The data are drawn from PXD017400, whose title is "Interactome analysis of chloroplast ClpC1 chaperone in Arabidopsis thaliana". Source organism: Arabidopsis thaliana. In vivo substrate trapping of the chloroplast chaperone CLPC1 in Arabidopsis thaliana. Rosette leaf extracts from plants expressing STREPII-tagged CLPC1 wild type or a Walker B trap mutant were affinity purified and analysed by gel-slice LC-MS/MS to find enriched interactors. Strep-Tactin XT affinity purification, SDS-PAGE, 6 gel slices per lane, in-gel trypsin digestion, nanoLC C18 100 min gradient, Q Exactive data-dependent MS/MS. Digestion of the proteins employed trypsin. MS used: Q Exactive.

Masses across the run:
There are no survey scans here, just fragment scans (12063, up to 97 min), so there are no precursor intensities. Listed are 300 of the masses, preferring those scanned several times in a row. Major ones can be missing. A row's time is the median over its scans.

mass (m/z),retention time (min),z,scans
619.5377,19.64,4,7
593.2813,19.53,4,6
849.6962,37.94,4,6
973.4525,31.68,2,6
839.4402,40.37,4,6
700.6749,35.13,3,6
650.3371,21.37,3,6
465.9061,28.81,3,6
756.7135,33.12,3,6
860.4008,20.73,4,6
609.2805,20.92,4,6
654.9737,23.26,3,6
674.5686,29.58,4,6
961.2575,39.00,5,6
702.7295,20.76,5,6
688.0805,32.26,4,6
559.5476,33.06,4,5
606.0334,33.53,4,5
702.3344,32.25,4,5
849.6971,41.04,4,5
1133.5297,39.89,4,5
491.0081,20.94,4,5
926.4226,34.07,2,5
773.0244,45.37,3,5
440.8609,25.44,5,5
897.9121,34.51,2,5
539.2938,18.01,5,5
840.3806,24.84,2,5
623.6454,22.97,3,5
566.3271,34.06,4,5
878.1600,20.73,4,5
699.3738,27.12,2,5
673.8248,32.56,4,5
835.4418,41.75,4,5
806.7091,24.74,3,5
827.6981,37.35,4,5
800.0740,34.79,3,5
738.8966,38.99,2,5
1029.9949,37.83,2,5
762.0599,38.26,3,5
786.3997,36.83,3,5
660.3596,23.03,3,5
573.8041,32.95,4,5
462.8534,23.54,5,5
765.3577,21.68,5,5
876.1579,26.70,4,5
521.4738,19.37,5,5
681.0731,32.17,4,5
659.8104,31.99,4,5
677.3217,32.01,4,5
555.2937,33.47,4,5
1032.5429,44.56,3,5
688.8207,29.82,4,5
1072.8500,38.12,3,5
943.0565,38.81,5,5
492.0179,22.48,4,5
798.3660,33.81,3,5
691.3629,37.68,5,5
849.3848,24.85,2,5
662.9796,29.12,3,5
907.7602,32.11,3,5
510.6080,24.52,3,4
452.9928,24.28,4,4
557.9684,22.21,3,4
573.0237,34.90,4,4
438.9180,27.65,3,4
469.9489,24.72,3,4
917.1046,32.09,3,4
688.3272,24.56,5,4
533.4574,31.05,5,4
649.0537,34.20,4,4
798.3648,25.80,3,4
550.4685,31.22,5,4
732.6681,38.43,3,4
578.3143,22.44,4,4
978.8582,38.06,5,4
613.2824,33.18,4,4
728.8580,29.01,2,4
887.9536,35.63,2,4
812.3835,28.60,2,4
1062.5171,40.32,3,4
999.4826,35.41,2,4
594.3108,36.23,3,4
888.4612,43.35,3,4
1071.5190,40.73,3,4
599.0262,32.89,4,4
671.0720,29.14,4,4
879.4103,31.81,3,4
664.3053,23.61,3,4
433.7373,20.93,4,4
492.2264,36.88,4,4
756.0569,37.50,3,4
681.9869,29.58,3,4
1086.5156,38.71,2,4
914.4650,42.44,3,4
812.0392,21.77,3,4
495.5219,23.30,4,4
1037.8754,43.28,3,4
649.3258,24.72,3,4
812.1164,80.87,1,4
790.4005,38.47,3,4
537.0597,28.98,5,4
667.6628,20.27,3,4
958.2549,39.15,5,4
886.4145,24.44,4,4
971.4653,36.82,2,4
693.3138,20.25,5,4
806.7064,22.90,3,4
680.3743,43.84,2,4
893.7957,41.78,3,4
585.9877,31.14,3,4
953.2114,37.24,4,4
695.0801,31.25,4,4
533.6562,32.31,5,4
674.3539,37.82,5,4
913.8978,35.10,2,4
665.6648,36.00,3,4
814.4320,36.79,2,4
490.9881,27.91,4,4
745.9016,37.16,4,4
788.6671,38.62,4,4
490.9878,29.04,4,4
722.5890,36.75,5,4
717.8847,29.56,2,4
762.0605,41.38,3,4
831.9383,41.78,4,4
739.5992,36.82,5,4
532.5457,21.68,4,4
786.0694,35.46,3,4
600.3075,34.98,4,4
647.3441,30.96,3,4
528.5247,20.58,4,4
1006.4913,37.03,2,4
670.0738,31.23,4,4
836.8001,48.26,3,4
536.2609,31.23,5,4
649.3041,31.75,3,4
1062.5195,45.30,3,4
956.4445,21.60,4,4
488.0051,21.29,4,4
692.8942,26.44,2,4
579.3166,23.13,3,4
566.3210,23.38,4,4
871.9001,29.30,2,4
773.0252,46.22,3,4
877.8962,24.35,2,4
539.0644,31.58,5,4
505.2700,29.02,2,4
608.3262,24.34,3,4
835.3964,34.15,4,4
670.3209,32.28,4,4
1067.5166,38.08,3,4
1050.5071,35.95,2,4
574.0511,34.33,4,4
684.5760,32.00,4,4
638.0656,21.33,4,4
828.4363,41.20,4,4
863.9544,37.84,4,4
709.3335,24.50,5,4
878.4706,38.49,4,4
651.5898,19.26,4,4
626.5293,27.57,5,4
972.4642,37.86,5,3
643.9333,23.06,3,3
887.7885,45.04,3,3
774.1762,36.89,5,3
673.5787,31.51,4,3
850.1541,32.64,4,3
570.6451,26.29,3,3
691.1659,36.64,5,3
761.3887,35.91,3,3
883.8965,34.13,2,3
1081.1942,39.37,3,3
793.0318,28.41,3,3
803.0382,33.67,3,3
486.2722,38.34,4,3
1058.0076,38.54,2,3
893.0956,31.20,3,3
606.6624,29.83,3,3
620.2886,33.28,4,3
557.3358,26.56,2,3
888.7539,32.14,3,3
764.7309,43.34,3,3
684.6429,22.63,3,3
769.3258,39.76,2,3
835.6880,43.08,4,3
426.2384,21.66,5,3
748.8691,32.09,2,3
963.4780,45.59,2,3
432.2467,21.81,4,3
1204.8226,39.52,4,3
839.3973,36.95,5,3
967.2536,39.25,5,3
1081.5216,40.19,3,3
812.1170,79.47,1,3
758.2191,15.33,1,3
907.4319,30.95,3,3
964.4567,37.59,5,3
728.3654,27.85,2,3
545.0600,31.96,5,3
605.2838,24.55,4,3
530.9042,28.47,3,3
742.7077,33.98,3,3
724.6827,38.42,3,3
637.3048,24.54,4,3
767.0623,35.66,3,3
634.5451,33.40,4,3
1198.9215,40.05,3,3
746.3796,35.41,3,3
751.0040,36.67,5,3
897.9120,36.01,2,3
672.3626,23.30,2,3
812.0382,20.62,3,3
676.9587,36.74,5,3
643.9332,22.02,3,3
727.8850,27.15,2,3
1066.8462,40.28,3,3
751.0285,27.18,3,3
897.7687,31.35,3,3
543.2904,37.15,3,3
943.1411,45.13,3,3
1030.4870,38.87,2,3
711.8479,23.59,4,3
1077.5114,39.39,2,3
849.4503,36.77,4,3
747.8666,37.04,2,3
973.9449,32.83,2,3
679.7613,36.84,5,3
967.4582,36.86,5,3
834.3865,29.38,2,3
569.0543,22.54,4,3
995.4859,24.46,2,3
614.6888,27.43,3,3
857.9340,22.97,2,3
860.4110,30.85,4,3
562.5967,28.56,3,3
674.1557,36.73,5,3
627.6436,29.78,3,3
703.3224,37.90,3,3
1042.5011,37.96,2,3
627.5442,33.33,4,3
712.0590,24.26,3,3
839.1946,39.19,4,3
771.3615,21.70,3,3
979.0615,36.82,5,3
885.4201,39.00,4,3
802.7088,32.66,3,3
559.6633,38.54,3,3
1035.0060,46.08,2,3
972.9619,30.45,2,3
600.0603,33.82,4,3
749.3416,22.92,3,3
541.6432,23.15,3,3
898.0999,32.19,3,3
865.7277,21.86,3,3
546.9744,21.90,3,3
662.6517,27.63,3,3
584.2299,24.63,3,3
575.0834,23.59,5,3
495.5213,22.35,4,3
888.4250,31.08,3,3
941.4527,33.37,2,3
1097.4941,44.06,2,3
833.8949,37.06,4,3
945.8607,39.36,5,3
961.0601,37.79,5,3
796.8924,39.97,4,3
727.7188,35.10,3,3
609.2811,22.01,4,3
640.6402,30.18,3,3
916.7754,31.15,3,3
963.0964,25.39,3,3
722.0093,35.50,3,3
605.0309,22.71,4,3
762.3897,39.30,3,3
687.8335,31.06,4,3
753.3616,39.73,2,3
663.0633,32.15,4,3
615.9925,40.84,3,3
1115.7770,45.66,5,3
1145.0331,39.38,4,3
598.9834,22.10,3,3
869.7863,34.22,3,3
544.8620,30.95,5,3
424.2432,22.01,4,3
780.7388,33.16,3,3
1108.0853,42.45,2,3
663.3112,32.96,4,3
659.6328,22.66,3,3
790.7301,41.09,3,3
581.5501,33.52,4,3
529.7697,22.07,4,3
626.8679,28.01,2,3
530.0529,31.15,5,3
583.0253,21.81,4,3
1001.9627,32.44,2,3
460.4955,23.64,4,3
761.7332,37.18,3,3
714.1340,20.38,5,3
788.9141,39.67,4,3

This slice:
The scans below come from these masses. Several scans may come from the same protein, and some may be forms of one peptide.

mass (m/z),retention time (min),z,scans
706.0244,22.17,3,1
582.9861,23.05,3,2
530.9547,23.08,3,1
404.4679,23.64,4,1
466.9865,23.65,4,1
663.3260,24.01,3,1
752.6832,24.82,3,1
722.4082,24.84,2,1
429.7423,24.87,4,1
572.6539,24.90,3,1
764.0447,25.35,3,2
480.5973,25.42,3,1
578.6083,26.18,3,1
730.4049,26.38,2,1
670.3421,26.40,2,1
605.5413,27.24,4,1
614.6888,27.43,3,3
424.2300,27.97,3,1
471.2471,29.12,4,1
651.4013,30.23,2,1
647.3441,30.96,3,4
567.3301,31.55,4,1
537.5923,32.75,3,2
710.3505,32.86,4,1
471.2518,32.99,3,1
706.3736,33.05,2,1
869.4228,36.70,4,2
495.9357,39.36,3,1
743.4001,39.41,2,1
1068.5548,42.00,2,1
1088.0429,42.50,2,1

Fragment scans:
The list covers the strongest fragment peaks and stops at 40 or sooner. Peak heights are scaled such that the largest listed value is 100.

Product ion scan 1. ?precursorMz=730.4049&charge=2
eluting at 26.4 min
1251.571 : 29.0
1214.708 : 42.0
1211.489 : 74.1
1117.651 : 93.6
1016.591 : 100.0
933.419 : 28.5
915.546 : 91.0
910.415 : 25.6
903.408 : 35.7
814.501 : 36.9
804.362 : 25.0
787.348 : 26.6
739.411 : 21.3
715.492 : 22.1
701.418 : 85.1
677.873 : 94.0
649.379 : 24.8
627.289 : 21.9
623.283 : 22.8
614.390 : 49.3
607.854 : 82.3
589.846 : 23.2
Candidates, best first:
#1 SGTPTTTLSPSLVAK | 0.99
Fragment assignments:
607.854  y12++
614.390  y6+
649.379  y13-H2O++
677.873  y14-H2O++
701.418  y7+
814.501  y8+
915.546  y9+
1016.591  y10+
1117.651  y11+
1214.708  y12+

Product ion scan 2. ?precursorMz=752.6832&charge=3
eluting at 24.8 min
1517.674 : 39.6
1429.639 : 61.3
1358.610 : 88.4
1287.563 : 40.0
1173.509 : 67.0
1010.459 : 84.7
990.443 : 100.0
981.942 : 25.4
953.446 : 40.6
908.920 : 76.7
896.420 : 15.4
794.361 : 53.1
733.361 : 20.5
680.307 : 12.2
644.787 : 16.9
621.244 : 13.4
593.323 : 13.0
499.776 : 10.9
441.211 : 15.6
Candidates, best first:
#1 IYYGTAASAANYGGYGGNSDRK | 0.99
Fragment assignments:
733.361  y7+
794.361  y16++
896.420  y8+
908.920  y19++
953.446  y9+
981.942  y20-NH3++
990.443  y20++
1010.459  y10+
1173.509  y11+
1287.563  y12+
1358.610  y13+
1429.639  y14+

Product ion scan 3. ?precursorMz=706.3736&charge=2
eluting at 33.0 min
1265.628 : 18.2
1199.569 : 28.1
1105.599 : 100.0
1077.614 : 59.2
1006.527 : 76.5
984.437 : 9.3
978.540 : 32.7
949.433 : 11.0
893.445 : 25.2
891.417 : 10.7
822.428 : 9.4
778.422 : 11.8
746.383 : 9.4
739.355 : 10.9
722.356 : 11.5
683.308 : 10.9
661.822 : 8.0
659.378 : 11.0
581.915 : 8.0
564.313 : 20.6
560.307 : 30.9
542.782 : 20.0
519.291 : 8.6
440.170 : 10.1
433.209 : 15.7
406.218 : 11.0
Candidates, best first:
#1 LVDDRFFLVC[+57.0215]K | 0.99
Fragment assignments:
406.218  y3+
519.291  y4+
542.782  y8++
746.383  b6+
893.445  b7+
978.540  a8+
1006.527  b8+
1105.599  b9+
1199.569  y9+
1265.628  b10+

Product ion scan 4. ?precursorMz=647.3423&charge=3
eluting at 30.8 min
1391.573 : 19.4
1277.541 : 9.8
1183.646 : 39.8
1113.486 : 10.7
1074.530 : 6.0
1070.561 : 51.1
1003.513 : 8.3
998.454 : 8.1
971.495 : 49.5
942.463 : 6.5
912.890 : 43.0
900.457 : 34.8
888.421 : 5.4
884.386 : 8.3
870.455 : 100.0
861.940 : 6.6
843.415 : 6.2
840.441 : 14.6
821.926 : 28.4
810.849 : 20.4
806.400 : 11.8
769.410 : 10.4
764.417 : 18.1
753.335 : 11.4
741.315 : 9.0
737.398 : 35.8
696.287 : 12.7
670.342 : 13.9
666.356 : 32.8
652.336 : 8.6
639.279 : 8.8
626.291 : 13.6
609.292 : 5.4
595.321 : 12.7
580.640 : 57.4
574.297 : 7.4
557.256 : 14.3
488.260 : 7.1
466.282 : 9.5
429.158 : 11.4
Candidates, best first:
#1 SLPDSEKIVAYAAEYRK | 0.99
Fragment assignments:
466.282  y3+
557.256  int PDSEK
580.640  y15+++
595.321  y4+
666.356  y5+
670.342  int PDSEKI
737.398  y6+
764.417  y13++
821.926  y14++
861.940  y15-NH3++
870.455  b8+
900.457  y7+
971.495  y8+
1070.561  y9+
1183.646  y10+
Further peaks fit a co-eluting peptide: IGFDLDYDEKDSSYNR, 3+, precursor 646.29. Ions: y5+ 626.291, y6+ 741.315, y8+ 998.454, y9+ 1113.486, y11+ 1391.573

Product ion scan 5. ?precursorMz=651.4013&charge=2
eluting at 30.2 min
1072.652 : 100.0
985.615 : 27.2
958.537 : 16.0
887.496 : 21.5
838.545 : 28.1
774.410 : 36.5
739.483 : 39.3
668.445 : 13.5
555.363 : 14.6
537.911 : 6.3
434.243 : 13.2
Candidates, best first:
#1 TKSFVALPVIAR | 0.99
Fragment assignments:
555.363  y5+
668.445  y6+
739.483  y7+
838.545  y8+
985.615  y9+
1072.652  y10+

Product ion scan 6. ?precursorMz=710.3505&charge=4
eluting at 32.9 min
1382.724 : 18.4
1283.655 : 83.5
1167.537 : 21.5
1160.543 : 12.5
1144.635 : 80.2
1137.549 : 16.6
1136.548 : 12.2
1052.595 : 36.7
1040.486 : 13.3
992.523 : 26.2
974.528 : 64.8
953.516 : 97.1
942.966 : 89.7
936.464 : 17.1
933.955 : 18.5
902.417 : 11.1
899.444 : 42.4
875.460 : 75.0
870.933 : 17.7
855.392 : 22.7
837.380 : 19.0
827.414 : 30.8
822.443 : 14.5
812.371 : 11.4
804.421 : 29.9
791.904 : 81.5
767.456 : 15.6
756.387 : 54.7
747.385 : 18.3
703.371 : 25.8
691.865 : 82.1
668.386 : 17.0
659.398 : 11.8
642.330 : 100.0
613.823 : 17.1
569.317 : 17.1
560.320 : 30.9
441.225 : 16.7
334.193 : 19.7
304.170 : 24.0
Candidates, best first:
#1 FGVVYSDSVSGSAAEVGC[+71.0371]VGEVVKHER | 0.90
Fragment assignments:
304.170  b3+
441.225  y3+
569.317  y4+
613.823  y10++
642.330  y11++
668.386  y5+
691.865  y12++
747.385  y13-H2O++
756.387  y13++
767.456  y6+
791.904  y14++
827.414  y15++
837.380  b8-H2O+
855.392  b8+
870.933  y16++
899.444  y17++
933.955  y18-H2O++
942.966  y18++
953.516  y8+
1052.595  y9+
1167.537  b12-H2O+
1283.655  y11+
1382.724  y12+

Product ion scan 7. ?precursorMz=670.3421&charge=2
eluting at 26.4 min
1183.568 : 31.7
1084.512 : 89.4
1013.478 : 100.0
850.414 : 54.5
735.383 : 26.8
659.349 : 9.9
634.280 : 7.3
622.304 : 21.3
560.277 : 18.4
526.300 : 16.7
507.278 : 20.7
Candidates, best first:
#1 GVVAYDLDTTTGK | 0.99
Fragment assignments:
507.278  y5+
622.304  y6+
735.383  y7+
850.414  y8+
1013.478  y9+
1084.512  y10+
1183.568  y11+

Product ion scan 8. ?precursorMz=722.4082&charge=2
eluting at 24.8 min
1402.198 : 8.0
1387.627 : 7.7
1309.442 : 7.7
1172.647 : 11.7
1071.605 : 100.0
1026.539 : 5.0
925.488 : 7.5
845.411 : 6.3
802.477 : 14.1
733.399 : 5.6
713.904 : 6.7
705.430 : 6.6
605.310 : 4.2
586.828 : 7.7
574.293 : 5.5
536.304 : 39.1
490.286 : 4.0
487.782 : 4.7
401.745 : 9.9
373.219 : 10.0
Candidates, best first:
#1 SALTPQLKDTLEK | 0.99
Fragment assignments:
487.782  y8++
490.286  y4+
536.304  y9++
586.828  y10++
605.310  y5+
733.399  y6+
1071.605  y9+
1172.647  y10+

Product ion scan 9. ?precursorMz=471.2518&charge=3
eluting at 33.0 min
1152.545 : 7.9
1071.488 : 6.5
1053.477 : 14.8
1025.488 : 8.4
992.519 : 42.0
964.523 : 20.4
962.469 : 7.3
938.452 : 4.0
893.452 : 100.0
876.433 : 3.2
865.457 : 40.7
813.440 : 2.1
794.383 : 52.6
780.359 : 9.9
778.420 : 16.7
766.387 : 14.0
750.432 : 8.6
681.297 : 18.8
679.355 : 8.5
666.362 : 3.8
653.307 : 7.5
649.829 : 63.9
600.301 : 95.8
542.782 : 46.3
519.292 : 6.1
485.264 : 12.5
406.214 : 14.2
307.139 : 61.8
The same neutral mass as scan 3, at another charge and at about the same time. Shared peaks include that scan's b7+, y3+, y4+ and y8++.
Candidates, best first:
#1 LVDDRFFLVC[+57.0215]K | 0.99
Fragment assignments:
307.139  y2+
406.214  y3+
485.264  y7++
519.292  y4+
542.782  y8++
600.301  y9++
649.829  y10++
666.362  y5+
813.440  y6+
865.457  a7+
876.433  b7-NH3+
893.452  b7+

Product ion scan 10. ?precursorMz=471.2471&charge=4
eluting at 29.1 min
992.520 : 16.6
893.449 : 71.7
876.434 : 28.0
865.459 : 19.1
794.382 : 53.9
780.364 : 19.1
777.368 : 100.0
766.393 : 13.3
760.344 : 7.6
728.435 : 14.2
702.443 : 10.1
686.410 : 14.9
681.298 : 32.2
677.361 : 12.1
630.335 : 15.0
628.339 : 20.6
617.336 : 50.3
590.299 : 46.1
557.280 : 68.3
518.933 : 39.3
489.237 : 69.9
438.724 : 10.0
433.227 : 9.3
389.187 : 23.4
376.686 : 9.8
Relative to scan 9, this peptide measures about 470.23 Da heavier. Recurring here: scan 9's b7+. Shifted by that mass: scan 9's y2+ to 777.368 (y6+ here), y3+ to 876.434 (y7+ here).
Candidates, best first:
#1 LVDDRFFLVC[+57.0215]KGQER | 0.99
Fragment assignments:
389.187  y6++
438.724  y7++
489.237  y4+
518.933  y12+++
557.280  y13+++
590.299  y14+++
617.336  y5+
760.344  y6-NH3+
777.368  y6+
865.459  a7+
876.434  y7+
893.449  b7+

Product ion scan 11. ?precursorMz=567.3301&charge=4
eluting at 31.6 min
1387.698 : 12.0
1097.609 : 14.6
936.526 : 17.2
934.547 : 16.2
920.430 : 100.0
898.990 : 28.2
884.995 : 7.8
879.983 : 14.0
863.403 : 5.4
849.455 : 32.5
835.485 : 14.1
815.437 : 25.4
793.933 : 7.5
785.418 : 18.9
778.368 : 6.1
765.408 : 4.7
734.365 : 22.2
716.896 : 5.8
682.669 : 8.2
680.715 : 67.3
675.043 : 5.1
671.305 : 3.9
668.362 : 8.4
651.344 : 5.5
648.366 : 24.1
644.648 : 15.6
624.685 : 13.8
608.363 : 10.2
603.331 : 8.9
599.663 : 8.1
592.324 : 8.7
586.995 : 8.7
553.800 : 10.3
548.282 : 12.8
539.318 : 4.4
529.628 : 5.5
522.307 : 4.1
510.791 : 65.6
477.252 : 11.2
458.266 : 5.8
Candidates, best first:
#1 IIPALKEEFKYVNIHQVPK | 0.99
Fragment assignments:
458.266  y11+++
510.791  y17++++
539.318  int PALKE
586.995  y14+++
608.363  y5+
624.685  y15+++
648.366  y16+++
668.362  int PALKEE
675.043  b17+++
680.715  y17+++
835.485  y7+
879.983  y14++
934.547  y8+
936.526  y15++
1097.609  y9+

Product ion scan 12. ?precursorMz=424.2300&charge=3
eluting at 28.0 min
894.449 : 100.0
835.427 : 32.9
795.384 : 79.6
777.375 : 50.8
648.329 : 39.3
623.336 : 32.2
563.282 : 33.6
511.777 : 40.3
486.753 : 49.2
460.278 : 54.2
Candidates, best first:
#1 TFKVGDYVDVK | 0.99
Fragment assignments:
460.278  y4+
511.777  y9++
623.336  y5+
648.329  b6+
777.375  y7-H2O+
795.384  y7+
894.449  y8+

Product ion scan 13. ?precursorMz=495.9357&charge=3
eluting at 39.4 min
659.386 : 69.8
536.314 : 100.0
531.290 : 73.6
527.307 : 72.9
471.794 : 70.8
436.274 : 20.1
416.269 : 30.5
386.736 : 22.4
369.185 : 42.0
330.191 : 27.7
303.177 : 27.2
Candidates, best first:
#1 EGDIEAVLKDIAGR | 0.99
Fragment assignments:
303.177  y3+
330.191  y6++
386.736  y7++
416.269  y4+
436.274  y8++
471.794  y9++
527.307  y10-H2O++
531.290  y5+
536.314  y10++
659.386  y6+

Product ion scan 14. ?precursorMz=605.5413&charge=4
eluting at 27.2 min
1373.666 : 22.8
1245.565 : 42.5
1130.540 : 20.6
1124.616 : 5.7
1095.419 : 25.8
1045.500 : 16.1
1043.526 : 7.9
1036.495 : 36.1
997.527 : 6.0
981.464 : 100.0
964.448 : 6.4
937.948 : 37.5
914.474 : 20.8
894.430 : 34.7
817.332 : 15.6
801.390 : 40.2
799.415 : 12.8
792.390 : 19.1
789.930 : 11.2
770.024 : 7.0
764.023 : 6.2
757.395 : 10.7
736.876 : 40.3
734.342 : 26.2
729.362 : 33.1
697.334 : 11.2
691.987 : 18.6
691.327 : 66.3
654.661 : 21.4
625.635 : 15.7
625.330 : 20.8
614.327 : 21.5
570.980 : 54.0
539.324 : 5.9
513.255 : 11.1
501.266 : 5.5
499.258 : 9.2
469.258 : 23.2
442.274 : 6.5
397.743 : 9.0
Candidates, best first:
#1 LSEQSSWEVKDSEGKDYLYR | 0.99
Fragment assignments:
513.255  y8-H2O++
614.327  y4+
625.635  y15+++
697.334  y17+++
729.362  y5+
736.876  y12++
792.390  y13-H2O++
801.390  y13++
894.430  y14++
914.474  y7+
937.948  y15++
981.464  y16++
1036.495  y17-H2O++
1043.526  y8+
1045.500  y17++
1130.540  y9+
1245.565  y10+
1373.666  y11+

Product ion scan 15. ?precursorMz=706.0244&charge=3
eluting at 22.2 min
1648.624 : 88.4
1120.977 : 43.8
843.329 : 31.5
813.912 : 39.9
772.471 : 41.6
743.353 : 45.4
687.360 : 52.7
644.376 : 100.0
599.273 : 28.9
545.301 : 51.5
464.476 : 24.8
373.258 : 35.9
Candidates, best first:
#1 KYQAHDPDNQFKVGDVVR | 0.90
Fragment assignments:
373.258  y3+
545.301  y5+
599.273  b10++
644.376  y6+
687.360  y12++
743.353  b6+
772.471  y7+

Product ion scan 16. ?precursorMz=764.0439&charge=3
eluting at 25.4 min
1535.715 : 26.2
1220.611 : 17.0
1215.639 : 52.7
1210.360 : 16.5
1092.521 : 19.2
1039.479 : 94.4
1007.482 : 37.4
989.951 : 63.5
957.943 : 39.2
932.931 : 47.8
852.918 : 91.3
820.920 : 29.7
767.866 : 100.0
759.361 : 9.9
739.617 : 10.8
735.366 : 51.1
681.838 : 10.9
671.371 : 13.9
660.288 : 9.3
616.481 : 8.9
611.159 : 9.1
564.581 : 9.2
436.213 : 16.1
Candidates, best first:
#1 IVVNC[+57.0215]GIGDAAQNDKGLEAAM[+15.9949]K | 0.90
Fragment assignments:
671.371  y7-CH4SO+
681.838  y13++
735.366  y7+
759.361  y15-NH3++
767.866  y15++
820.920  y17-CH4SO++
852.918  y17++
932.931  y18++
989.951  y19++
1007.482  y20-CH4SO++
1039.479  y20++
1092.521  y10+
1220.611  y11+

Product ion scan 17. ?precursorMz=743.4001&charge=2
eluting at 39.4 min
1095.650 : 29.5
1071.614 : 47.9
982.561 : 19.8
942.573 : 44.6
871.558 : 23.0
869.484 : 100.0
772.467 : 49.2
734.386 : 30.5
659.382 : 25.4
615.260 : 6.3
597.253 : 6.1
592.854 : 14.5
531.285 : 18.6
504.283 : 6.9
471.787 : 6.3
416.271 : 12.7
Same neutral mass as scan 13, at another charge and at about the same time. Shared peaks include scan 13's y5+, y6+ and y9++.
Candidates, best first:
#1 EGDIEAVLKDIAGR | 0.99
Fragment assignments:
471.787  y9++
531.285  y5+
592.854  y11++
597.253  b6-H2O+
615.260  b6+
659.382  y6+
734.386  parent-H2O++
772.467  y7+
942.573  y9+
1071.614  y10+

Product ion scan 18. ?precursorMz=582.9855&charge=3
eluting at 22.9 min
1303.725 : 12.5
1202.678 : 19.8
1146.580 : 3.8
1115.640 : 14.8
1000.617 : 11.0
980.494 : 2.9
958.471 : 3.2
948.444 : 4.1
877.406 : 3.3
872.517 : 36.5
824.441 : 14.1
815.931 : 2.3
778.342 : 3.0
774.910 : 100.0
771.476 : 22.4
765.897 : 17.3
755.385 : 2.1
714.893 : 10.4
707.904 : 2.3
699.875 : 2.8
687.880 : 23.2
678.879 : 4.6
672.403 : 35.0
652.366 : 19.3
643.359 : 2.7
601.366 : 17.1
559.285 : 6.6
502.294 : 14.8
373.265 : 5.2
Candidates, best first:
#1 VVC[+71.0371]ATSDKTVAVEVVR | 0.90
Fragment assignments:
502.294  y4+
601.366  y5+
643.359  y12-H2O++
652.366  y12++
672.403  y6+
678.879  y13-H2O++
687.880  y13++
765.897  y14-H2O++
771.476  y7+
774.910  y14++
815.931  y15-NH3++
824.441  y15++
872.517  y8+
958.471  b9-H2O+
1000.617  y9+
1115.640  y10+
1146.580  b11+
1202.678  y11+
1303.725  y12+

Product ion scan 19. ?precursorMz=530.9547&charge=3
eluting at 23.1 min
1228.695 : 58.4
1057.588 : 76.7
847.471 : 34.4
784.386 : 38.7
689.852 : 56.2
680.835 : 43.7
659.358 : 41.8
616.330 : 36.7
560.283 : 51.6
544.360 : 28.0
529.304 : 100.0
Candidates, best first:
#1 VIM[+15.9949]SSPLSTDLRQK | 0.90
Fragment assignments:
529.304  y9++
544.360  y4+
616.330  y11++
680.835  y12-H2O++
689.852  y12++
847.471  y7+
1057.588  y9+

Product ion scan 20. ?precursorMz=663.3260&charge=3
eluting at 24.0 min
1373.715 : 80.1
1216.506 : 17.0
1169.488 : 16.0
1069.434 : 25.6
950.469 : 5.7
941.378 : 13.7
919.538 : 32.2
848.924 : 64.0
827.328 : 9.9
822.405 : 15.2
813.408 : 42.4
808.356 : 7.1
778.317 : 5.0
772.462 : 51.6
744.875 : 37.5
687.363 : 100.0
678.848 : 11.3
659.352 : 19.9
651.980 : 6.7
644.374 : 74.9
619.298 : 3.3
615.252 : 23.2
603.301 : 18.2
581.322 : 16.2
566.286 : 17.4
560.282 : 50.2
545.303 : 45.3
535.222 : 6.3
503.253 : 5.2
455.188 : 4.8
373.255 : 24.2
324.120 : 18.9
Relative to scan 15, the neutral mass is about 128.10 Da lighter. Shared peaks include that scan's y3+, y5+, y6+, y7+ and y12++. Moved by the same mass, divided by the ion's charge: that scan's b6+ to 615.252 (b5+ here), b10++ to 535.222 (b9++ here).
Candidates, best first:
#1 YQAHDPDNQFKVGDVVR | 0.99
Fragment assignments:
373.255  y3+
455.188  int PDNQ
535.222  b9++
545.303  y5+
566.286  y15+++
581.322  y10++
615.252  b5+
644.374  y6+
678.848  y12-NH3++
687.363  y12++
744.875  y13++
772.462  y7+
808.356  b14++
813.408  y14++
827.328  b7+
848.924  y15++
919.538  y8+
941.378  b8+
1069.434  b9+
1216.506  b10+
1373.715  y12+

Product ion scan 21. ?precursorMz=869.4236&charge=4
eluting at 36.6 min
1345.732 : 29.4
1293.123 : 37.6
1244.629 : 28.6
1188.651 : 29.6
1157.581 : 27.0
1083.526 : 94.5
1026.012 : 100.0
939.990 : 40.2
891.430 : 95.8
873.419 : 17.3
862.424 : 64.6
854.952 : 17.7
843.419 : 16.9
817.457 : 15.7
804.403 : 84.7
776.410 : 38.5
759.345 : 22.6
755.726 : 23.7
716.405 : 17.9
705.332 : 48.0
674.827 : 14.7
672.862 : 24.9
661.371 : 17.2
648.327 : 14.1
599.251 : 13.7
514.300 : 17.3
Candidates, best first:
#1 TRDFQGVSPSSFDGN[+0.9840]GNYSIGVKDQGVFPEIR | 0.80
#2 TRDFQGVSPSSFDGNGNYSIGVKDQGVFPEIR at M+1 | 0.05
#3 another sequence or form | 0.15
The 1 Da shift has two readings: isotope or deamidation.
Fragment assignments for the leading candidate:
514.300  y4+
661.371  y5+
672.862  y12++
705.332  b6+
776.410  a7+
804.403  b7+
817.457  y7+
873.419  b8-H2O+
891.430  b8+
939.990  y17++
1026.012  y19++
1083.526  y20++
1188.651  y10+

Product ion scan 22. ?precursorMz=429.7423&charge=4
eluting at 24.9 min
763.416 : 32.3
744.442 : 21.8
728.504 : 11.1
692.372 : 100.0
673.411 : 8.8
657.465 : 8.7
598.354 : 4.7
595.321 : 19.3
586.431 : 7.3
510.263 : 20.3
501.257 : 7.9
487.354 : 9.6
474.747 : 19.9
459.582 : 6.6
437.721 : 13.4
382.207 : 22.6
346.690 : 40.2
Candidates, best first:
#1 NLIKEVAGQAPYEKR | 0.90
Fragment assignments:
346.690  y5++
382.207  y6++
437.721  y7-NH3++
474.747  y8++
501.257  y9-H2O++
510.263  y9++
595.321  y4+
598.354  b5+
692.372  y5+
763.416  y6+

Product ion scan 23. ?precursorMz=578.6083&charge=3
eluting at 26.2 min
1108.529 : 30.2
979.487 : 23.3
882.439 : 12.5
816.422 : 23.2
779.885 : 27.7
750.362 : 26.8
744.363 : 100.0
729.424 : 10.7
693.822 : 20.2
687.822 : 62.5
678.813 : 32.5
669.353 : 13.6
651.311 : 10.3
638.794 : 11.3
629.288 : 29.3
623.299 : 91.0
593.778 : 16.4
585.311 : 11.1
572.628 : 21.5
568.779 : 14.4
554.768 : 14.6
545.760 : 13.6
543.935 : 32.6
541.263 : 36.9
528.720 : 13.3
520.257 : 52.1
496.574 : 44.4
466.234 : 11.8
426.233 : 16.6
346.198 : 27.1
Candidates, best first:
#1 AYIEALNEDPKQYR with an aluminium ion in place of three protons (+23.958 Da); the site is not settled | 0.40
#2 another sequence or form | 0.60
Fragment assignments:
346.198  y5++
466.234  y3+
528.720  y8-NH3++
593.778  y9++
629.288  y10++
693.822  y11++
750.362  y12++

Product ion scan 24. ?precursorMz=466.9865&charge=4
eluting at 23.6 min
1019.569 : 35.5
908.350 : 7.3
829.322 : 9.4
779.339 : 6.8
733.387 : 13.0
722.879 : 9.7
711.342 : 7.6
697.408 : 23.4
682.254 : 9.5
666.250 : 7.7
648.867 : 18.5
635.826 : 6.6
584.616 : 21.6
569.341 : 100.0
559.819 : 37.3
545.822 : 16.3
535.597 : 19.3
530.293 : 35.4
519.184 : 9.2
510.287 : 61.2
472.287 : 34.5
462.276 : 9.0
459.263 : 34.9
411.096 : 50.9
Candidates, best first:
#1 LFC[+57.0215]DKDYPEKPPTVR | 0.95
Fragment assignments:
462.276  y8++
472.287  y4+
519.184  int C[+57.0215]DKD
535.597  y13+++
569.341  y5+
584.616  y14+++
722.879  y12++
779.339  b6+

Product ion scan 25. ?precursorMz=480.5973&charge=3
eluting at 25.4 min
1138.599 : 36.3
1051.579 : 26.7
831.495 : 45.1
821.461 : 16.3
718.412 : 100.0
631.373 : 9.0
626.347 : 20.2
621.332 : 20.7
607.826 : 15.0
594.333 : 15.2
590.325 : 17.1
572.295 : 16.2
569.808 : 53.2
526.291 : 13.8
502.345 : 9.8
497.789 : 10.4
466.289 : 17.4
Candidates, best first:
#1 STISGYISENKLK | 0.99
Fragment assignments:
497.789  y8++
526.291  y9++
569.808  y10++
626.347  y11++
631.373  y5+
718.412  y6+
831.495  y7+
1051.579  y9+
1138.599  y10+

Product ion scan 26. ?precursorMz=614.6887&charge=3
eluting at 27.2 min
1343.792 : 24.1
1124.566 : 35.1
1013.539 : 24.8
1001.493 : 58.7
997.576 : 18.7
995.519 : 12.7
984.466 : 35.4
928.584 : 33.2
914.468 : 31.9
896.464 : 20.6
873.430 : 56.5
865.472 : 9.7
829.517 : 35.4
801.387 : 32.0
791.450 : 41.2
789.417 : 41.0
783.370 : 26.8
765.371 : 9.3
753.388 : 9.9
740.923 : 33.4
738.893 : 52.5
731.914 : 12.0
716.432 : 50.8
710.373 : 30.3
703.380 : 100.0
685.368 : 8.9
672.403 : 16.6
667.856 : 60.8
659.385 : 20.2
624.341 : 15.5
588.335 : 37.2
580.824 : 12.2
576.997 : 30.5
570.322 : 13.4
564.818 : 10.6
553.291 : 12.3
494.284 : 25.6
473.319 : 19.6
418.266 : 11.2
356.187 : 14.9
Candidates, best first:
#1 IFTHNSTIVIKDVNLK | 0.99
Fragment assignments:
494.284  y13+++
570.322  y5-H2O+
576.997  y15+++
588.335  y5+
672.403  y12++
685.368  b12++
716.432  y6+
731.914  y13-H2O++
740.923  y13++
783.370  b7-H2O+
791.450  y14++
801.387  b7+
829.517  y7+
896.464  b8-H2O+
914.468  b8+
928.584  y8+
995.519  b9-H2O+
1013.539  b9+
1343.792  y12+
Further peaks fit a co-eluting peptide: NLQYYEISAK, 2+, precursor 614.81. Ions: y4+ 418.266, y6+ 710.373, y7+ 873.430, y8+ 1001.493

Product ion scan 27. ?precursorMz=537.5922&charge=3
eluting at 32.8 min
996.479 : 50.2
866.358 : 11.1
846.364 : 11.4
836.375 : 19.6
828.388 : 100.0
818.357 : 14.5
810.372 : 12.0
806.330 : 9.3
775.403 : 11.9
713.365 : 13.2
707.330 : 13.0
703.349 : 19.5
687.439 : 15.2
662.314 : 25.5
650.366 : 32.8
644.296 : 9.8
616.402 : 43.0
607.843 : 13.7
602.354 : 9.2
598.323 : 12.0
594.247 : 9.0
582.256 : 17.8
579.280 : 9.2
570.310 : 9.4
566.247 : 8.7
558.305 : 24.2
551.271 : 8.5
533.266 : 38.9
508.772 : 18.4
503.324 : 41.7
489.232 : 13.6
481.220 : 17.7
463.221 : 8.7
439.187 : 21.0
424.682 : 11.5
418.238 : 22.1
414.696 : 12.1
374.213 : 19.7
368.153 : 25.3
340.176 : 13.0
Candidates, best first:
#1 EQQALLELEDTAAR with an aluminium ion in place of three protons (+23.958 Da) (unlocalised) | 0.40
#2 another sequence or form | 0.60
Fragment assignments:
418.238  y4+
533.266  y5+
594.247  b5+
644.296  y6-H2O+
662.314  y6+
707.330  b6+
775.403  y7+
818.357  b7-H2O+
836.375  b7+

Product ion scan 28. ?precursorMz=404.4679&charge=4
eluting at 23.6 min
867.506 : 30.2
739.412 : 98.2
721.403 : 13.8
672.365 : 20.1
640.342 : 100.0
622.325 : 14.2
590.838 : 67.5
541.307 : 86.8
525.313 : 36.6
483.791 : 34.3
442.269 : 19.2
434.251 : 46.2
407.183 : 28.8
Candidates, best first:
#1 VGDYVDVKVN[+0.9840]GAIHK | 0.99
Fragment assignments:
434.251  y8++
442.269  int VDVK
483.791  y9++
525.313  y5+
541.307  y10++
590.838  y11++
640.342  y6+
672.365  y12++
739.412  y7+
867.506  y8+

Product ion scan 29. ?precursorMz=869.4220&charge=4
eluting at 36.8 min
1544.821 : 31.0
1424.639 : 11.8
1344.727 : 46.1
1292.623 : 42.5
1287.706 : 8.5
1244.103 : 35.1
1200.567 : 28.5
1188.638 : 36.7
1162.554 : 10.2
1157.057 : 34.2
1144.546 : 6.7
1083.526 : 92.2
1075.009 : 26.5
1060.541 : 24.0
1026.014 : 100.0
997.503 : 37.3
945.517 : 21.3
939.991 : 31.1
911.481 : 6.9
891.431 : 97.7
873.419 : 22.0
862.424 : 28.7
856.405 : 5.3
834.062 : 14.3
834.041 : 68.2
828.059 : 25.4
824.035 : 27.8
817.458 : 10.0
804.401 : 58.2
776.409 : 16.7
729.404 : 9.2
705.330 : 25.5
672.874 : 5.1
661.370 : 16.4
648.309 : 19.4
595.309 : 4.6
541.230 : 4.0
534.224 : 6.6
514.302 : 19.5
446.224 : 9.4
Candidates, best first:
#1 TRDFQGVSPSSFDGN[+0.9840]GNYSIGVKDQGVFPEIR | 0.98
Fragment assignments:
446.224  b8++
514.302  y4+
534.224  int PSSFD
648.309  b5+
661.370  y5+
672.874  y12++
705.330  b6+
729.404  y13++
776.409  a7+
804.401  b7+
817.458  y7+
873.419  b8-H2O+
891.431  b8+
911.481  y16++
939.991  y17++
945.517  y8+
997.503  y18++
1026.014  y19++
1060.541  y9+
1075.009  y20-NH3++
1083.526  y20++
1144.546  b11-H2O+
1157.057  y21++
1162.554  b11+
1188.638  y10+
1200.567  y22++
1244.103  y23++
1287.706  y11+
1292.623  y24++
1344.727  y12+
1424.639  b13+
1544.821  y14+

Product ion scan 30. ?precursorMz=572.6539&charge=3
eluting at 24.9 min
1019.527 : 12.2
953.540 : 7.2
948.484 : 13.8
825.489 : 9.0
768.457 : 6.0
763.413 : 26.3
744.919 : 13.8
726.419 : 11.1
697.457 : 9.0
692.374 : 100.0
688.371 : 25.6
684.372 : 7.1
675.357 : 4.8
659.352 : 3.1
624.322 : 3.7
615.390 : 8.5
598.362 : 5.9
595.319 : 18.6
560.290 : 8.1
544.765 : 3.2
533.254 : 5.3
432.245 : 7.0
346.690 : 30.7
The same neutral mass as scan 22, in a different charge state and at about the same time. Shared peaks include that scan's b5+, y4+, y5+, y5++ and y6+.
Candidates, best first:
#1 NLIKEVAGQAPYEKR | 0.99
Fragment assignments:
346.690  y5++
595.319  y4+
598.362  b5+
624.322  y11++
675.357  y5-NH3+
688.371  y12++
692.374  y5+
744.919  y13++
763.413  y6+
768.457  b7+
825.489  b8+
948.484  y8+
953.540  b9+
1019.527  y9+

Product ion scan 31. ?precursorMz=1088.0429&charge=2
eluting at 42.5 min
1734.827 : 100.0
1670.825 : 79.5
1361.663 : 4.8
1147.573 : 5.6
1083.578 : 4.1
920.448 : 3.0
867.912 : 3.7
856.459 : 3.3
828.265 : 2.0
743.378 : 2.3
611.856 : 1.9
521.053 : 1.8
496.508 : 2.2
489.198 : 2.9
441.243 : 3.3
Candidates, best first:
#1 NLNVPFEDVNILENEM[+15.9949]LR | 0.60
#2 another sequence or form | 0.40
Fragment assignments:
441.243  b4+
489.198  int PFED
867.912  y14++
920.448  y7+
1083.578  y9-CH4SO+
1147.573  y9+
1361.663  y11+
1670.825  y14-CH4SO+
1734.827  y14+

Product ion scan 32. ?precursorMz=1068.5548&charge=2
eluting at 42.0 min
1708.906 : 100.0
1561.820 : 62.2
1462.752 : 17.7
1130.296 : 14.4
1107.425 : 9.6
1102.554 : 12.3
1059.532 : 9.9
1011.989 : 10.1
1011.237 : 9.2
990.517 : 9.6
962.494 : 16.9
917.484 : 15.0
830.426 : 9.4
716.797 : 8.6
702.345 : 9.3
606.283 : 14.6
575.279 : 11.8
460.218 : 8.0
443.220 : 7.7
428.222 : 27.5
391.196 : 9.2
Candidates, best first:
#1 NTLNYLTAASAVKDVFPSQP | 0.90
Fragment assignments:
391.196  int LNY
428.222  y4+
443.220  b4+
460.218  int FPSQ
575.279  y5+
606.283  b5+
702.345  b6-NH3+
917.484  y8+
962.494  b9+
1059.532  parent-H2O++
1102.554  b11-H2O+
1462.752  b14+
1561.820  b15+
1708.906  b16+

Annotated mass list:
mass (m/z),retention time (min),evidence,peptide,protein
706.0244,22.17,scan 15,KYQAHDPDNQFKVGDVVR,RPS17
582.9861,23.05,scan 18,VVC[+71.0371]ATSDKTVAVEVVR,RPS17
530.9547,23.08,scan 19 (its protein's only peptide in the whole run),VIM[+15.9949]SSPLSTDLRQK,RPL26A (rests on one peptide)
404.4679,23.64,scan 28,VGDYVDVKVN[+0.9840]GAIHK,RPL21A (or a close relative)
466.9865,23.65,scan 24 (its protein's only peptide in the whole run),LFC[+57.0215]DKDYPEKPPTVR,hypothetical protein (A0A178VKZ7) (or a close relative) (rests on one peptide)
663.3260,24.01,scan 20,YQAHDPDNQFKVGDVVR,RPS17
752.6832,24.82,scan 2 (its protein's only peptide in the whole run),IYYGTAASAANYGGYGGNSDRK,At3g63540 (rests on one peptide)
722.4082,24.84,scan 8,SALTPQLKDTLEK,GRXS14
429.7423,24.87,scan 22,NLIKEVAGQAPYEKR,RPL36C (or a close relative)
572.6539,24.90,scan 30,NLIKEVAGQAPYEKR,RPL36C (or a close relative)
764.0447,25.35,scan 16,IVVNC[+57.0215]GIGDAAQNDKGLEAAM[+15.9949]K,RPL5
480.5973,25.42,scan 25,STISGYISENKLK,AT4g02370 protein (O81296)
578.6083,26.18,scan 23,AYIEALNEDPKQYR + an aluminium ion in place of three protons (+23.958 Da) (site open) (only a guess),"THF1, if the peptide is right"
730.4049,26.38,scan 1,SGTPTTTLSPSLVAK,TIC22
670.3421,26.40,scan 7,GVVAYDLDTTTGK,AT4g02370 protein (O81296)
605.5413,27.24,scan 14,LSEQSSWEVKDSEGKDYLYR,"Ribulose bisphosphate carboxylase/oxygenase activase, chloroplastic (A0A5S9WTY3)"
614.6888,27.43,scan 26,IFTHNSTIVIKDVNLK,RPL24
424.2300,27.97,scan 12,TFKVGDYVDVK,RPL21A (or a close relative)
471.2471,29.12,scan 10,LVDDRFFLVC[+57.0215]KGQER,hypothetical protein (A0A178W5M9)
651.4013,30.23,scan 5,TKSFVALPVIAR,RPS17
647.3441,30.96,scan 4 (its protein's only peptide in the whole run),SLPDSEKIVAYAAEYRK,GSTU20 (rests on one peptide)
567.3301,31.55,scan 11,IIPALKEEFKYVNIHQVPK,RPL5
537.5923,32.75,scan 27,EQQALLELEDTAAR with an aluminium ion in place of three protons (+23.958 Da) (unlocalised) (only a guess),"hypothetical protein (A0A178W5M9), if the peptide is right"
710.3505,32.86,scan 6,FGVVYSDSVSGSAAEVGC[+71.0371]VGEVVKHER,hypothetical protein (A0A178W5M9)
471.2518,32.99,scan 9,LVDDRFFLVC[+57.0215]K,hypothetical protein (A0A178W5M9)
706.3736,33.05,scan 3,LVDDRFFLVC[+57.0215]K,hypothetical protein (A0A178W5M9)
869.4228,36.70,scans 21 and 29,TRDFQGVSPSSFDGN[+0.9840]GNYSIGVKDQGVFPEIR,RPL5
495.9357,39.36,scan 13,EGDIEAVLKDIAGR,THF1
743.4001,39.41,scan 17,EGDIEAVLKDIAGR,THF1
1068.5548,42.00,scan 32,NTLNYLTAASAVKDVFPSQP,a variant or close relative of hypothetical protein (A0A178W5M9)
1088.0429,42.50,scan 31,NLNVPFEDVNILENEM[+15.9949]LR (uncertain),"GRXS14, if the peptide is right"

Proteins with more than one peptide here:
- Scans 3, 6, 9, 10 and 32: 4 peptides of hypothetical protein (At1g75460, A0A178W5M9) or of its close relatives. Scan 27 may belong here too.
- Scans 5, 15, 18 and 20: 4 peptides of Small ribosomal subunit protein uS17c (RPS17, P16180). These scans cover residues 57-72, 88-105 and 115-126 of its 149 residues.
- Scans 7 and 25: 2 peptides of AT4g02370 protein (At4g02370, O81296). These scans cover residues 49-61 and 84-96 of its 167 residues.
- Scans 11, 16, 21 and 29: 3 peptides of Large ribosomal subunit protein uL5c (RPL5, O04603). These scans cover residues 67-85, 89-110 and 166-197 of its 262 residues.
- Scans 12 and 28: 2 peptides of Large ribosomal subunit protein eL21z/eL21y (RPL21A, Q43291). These scans cover residues 33-50 of its 164 residues. Each could also come from a close relative.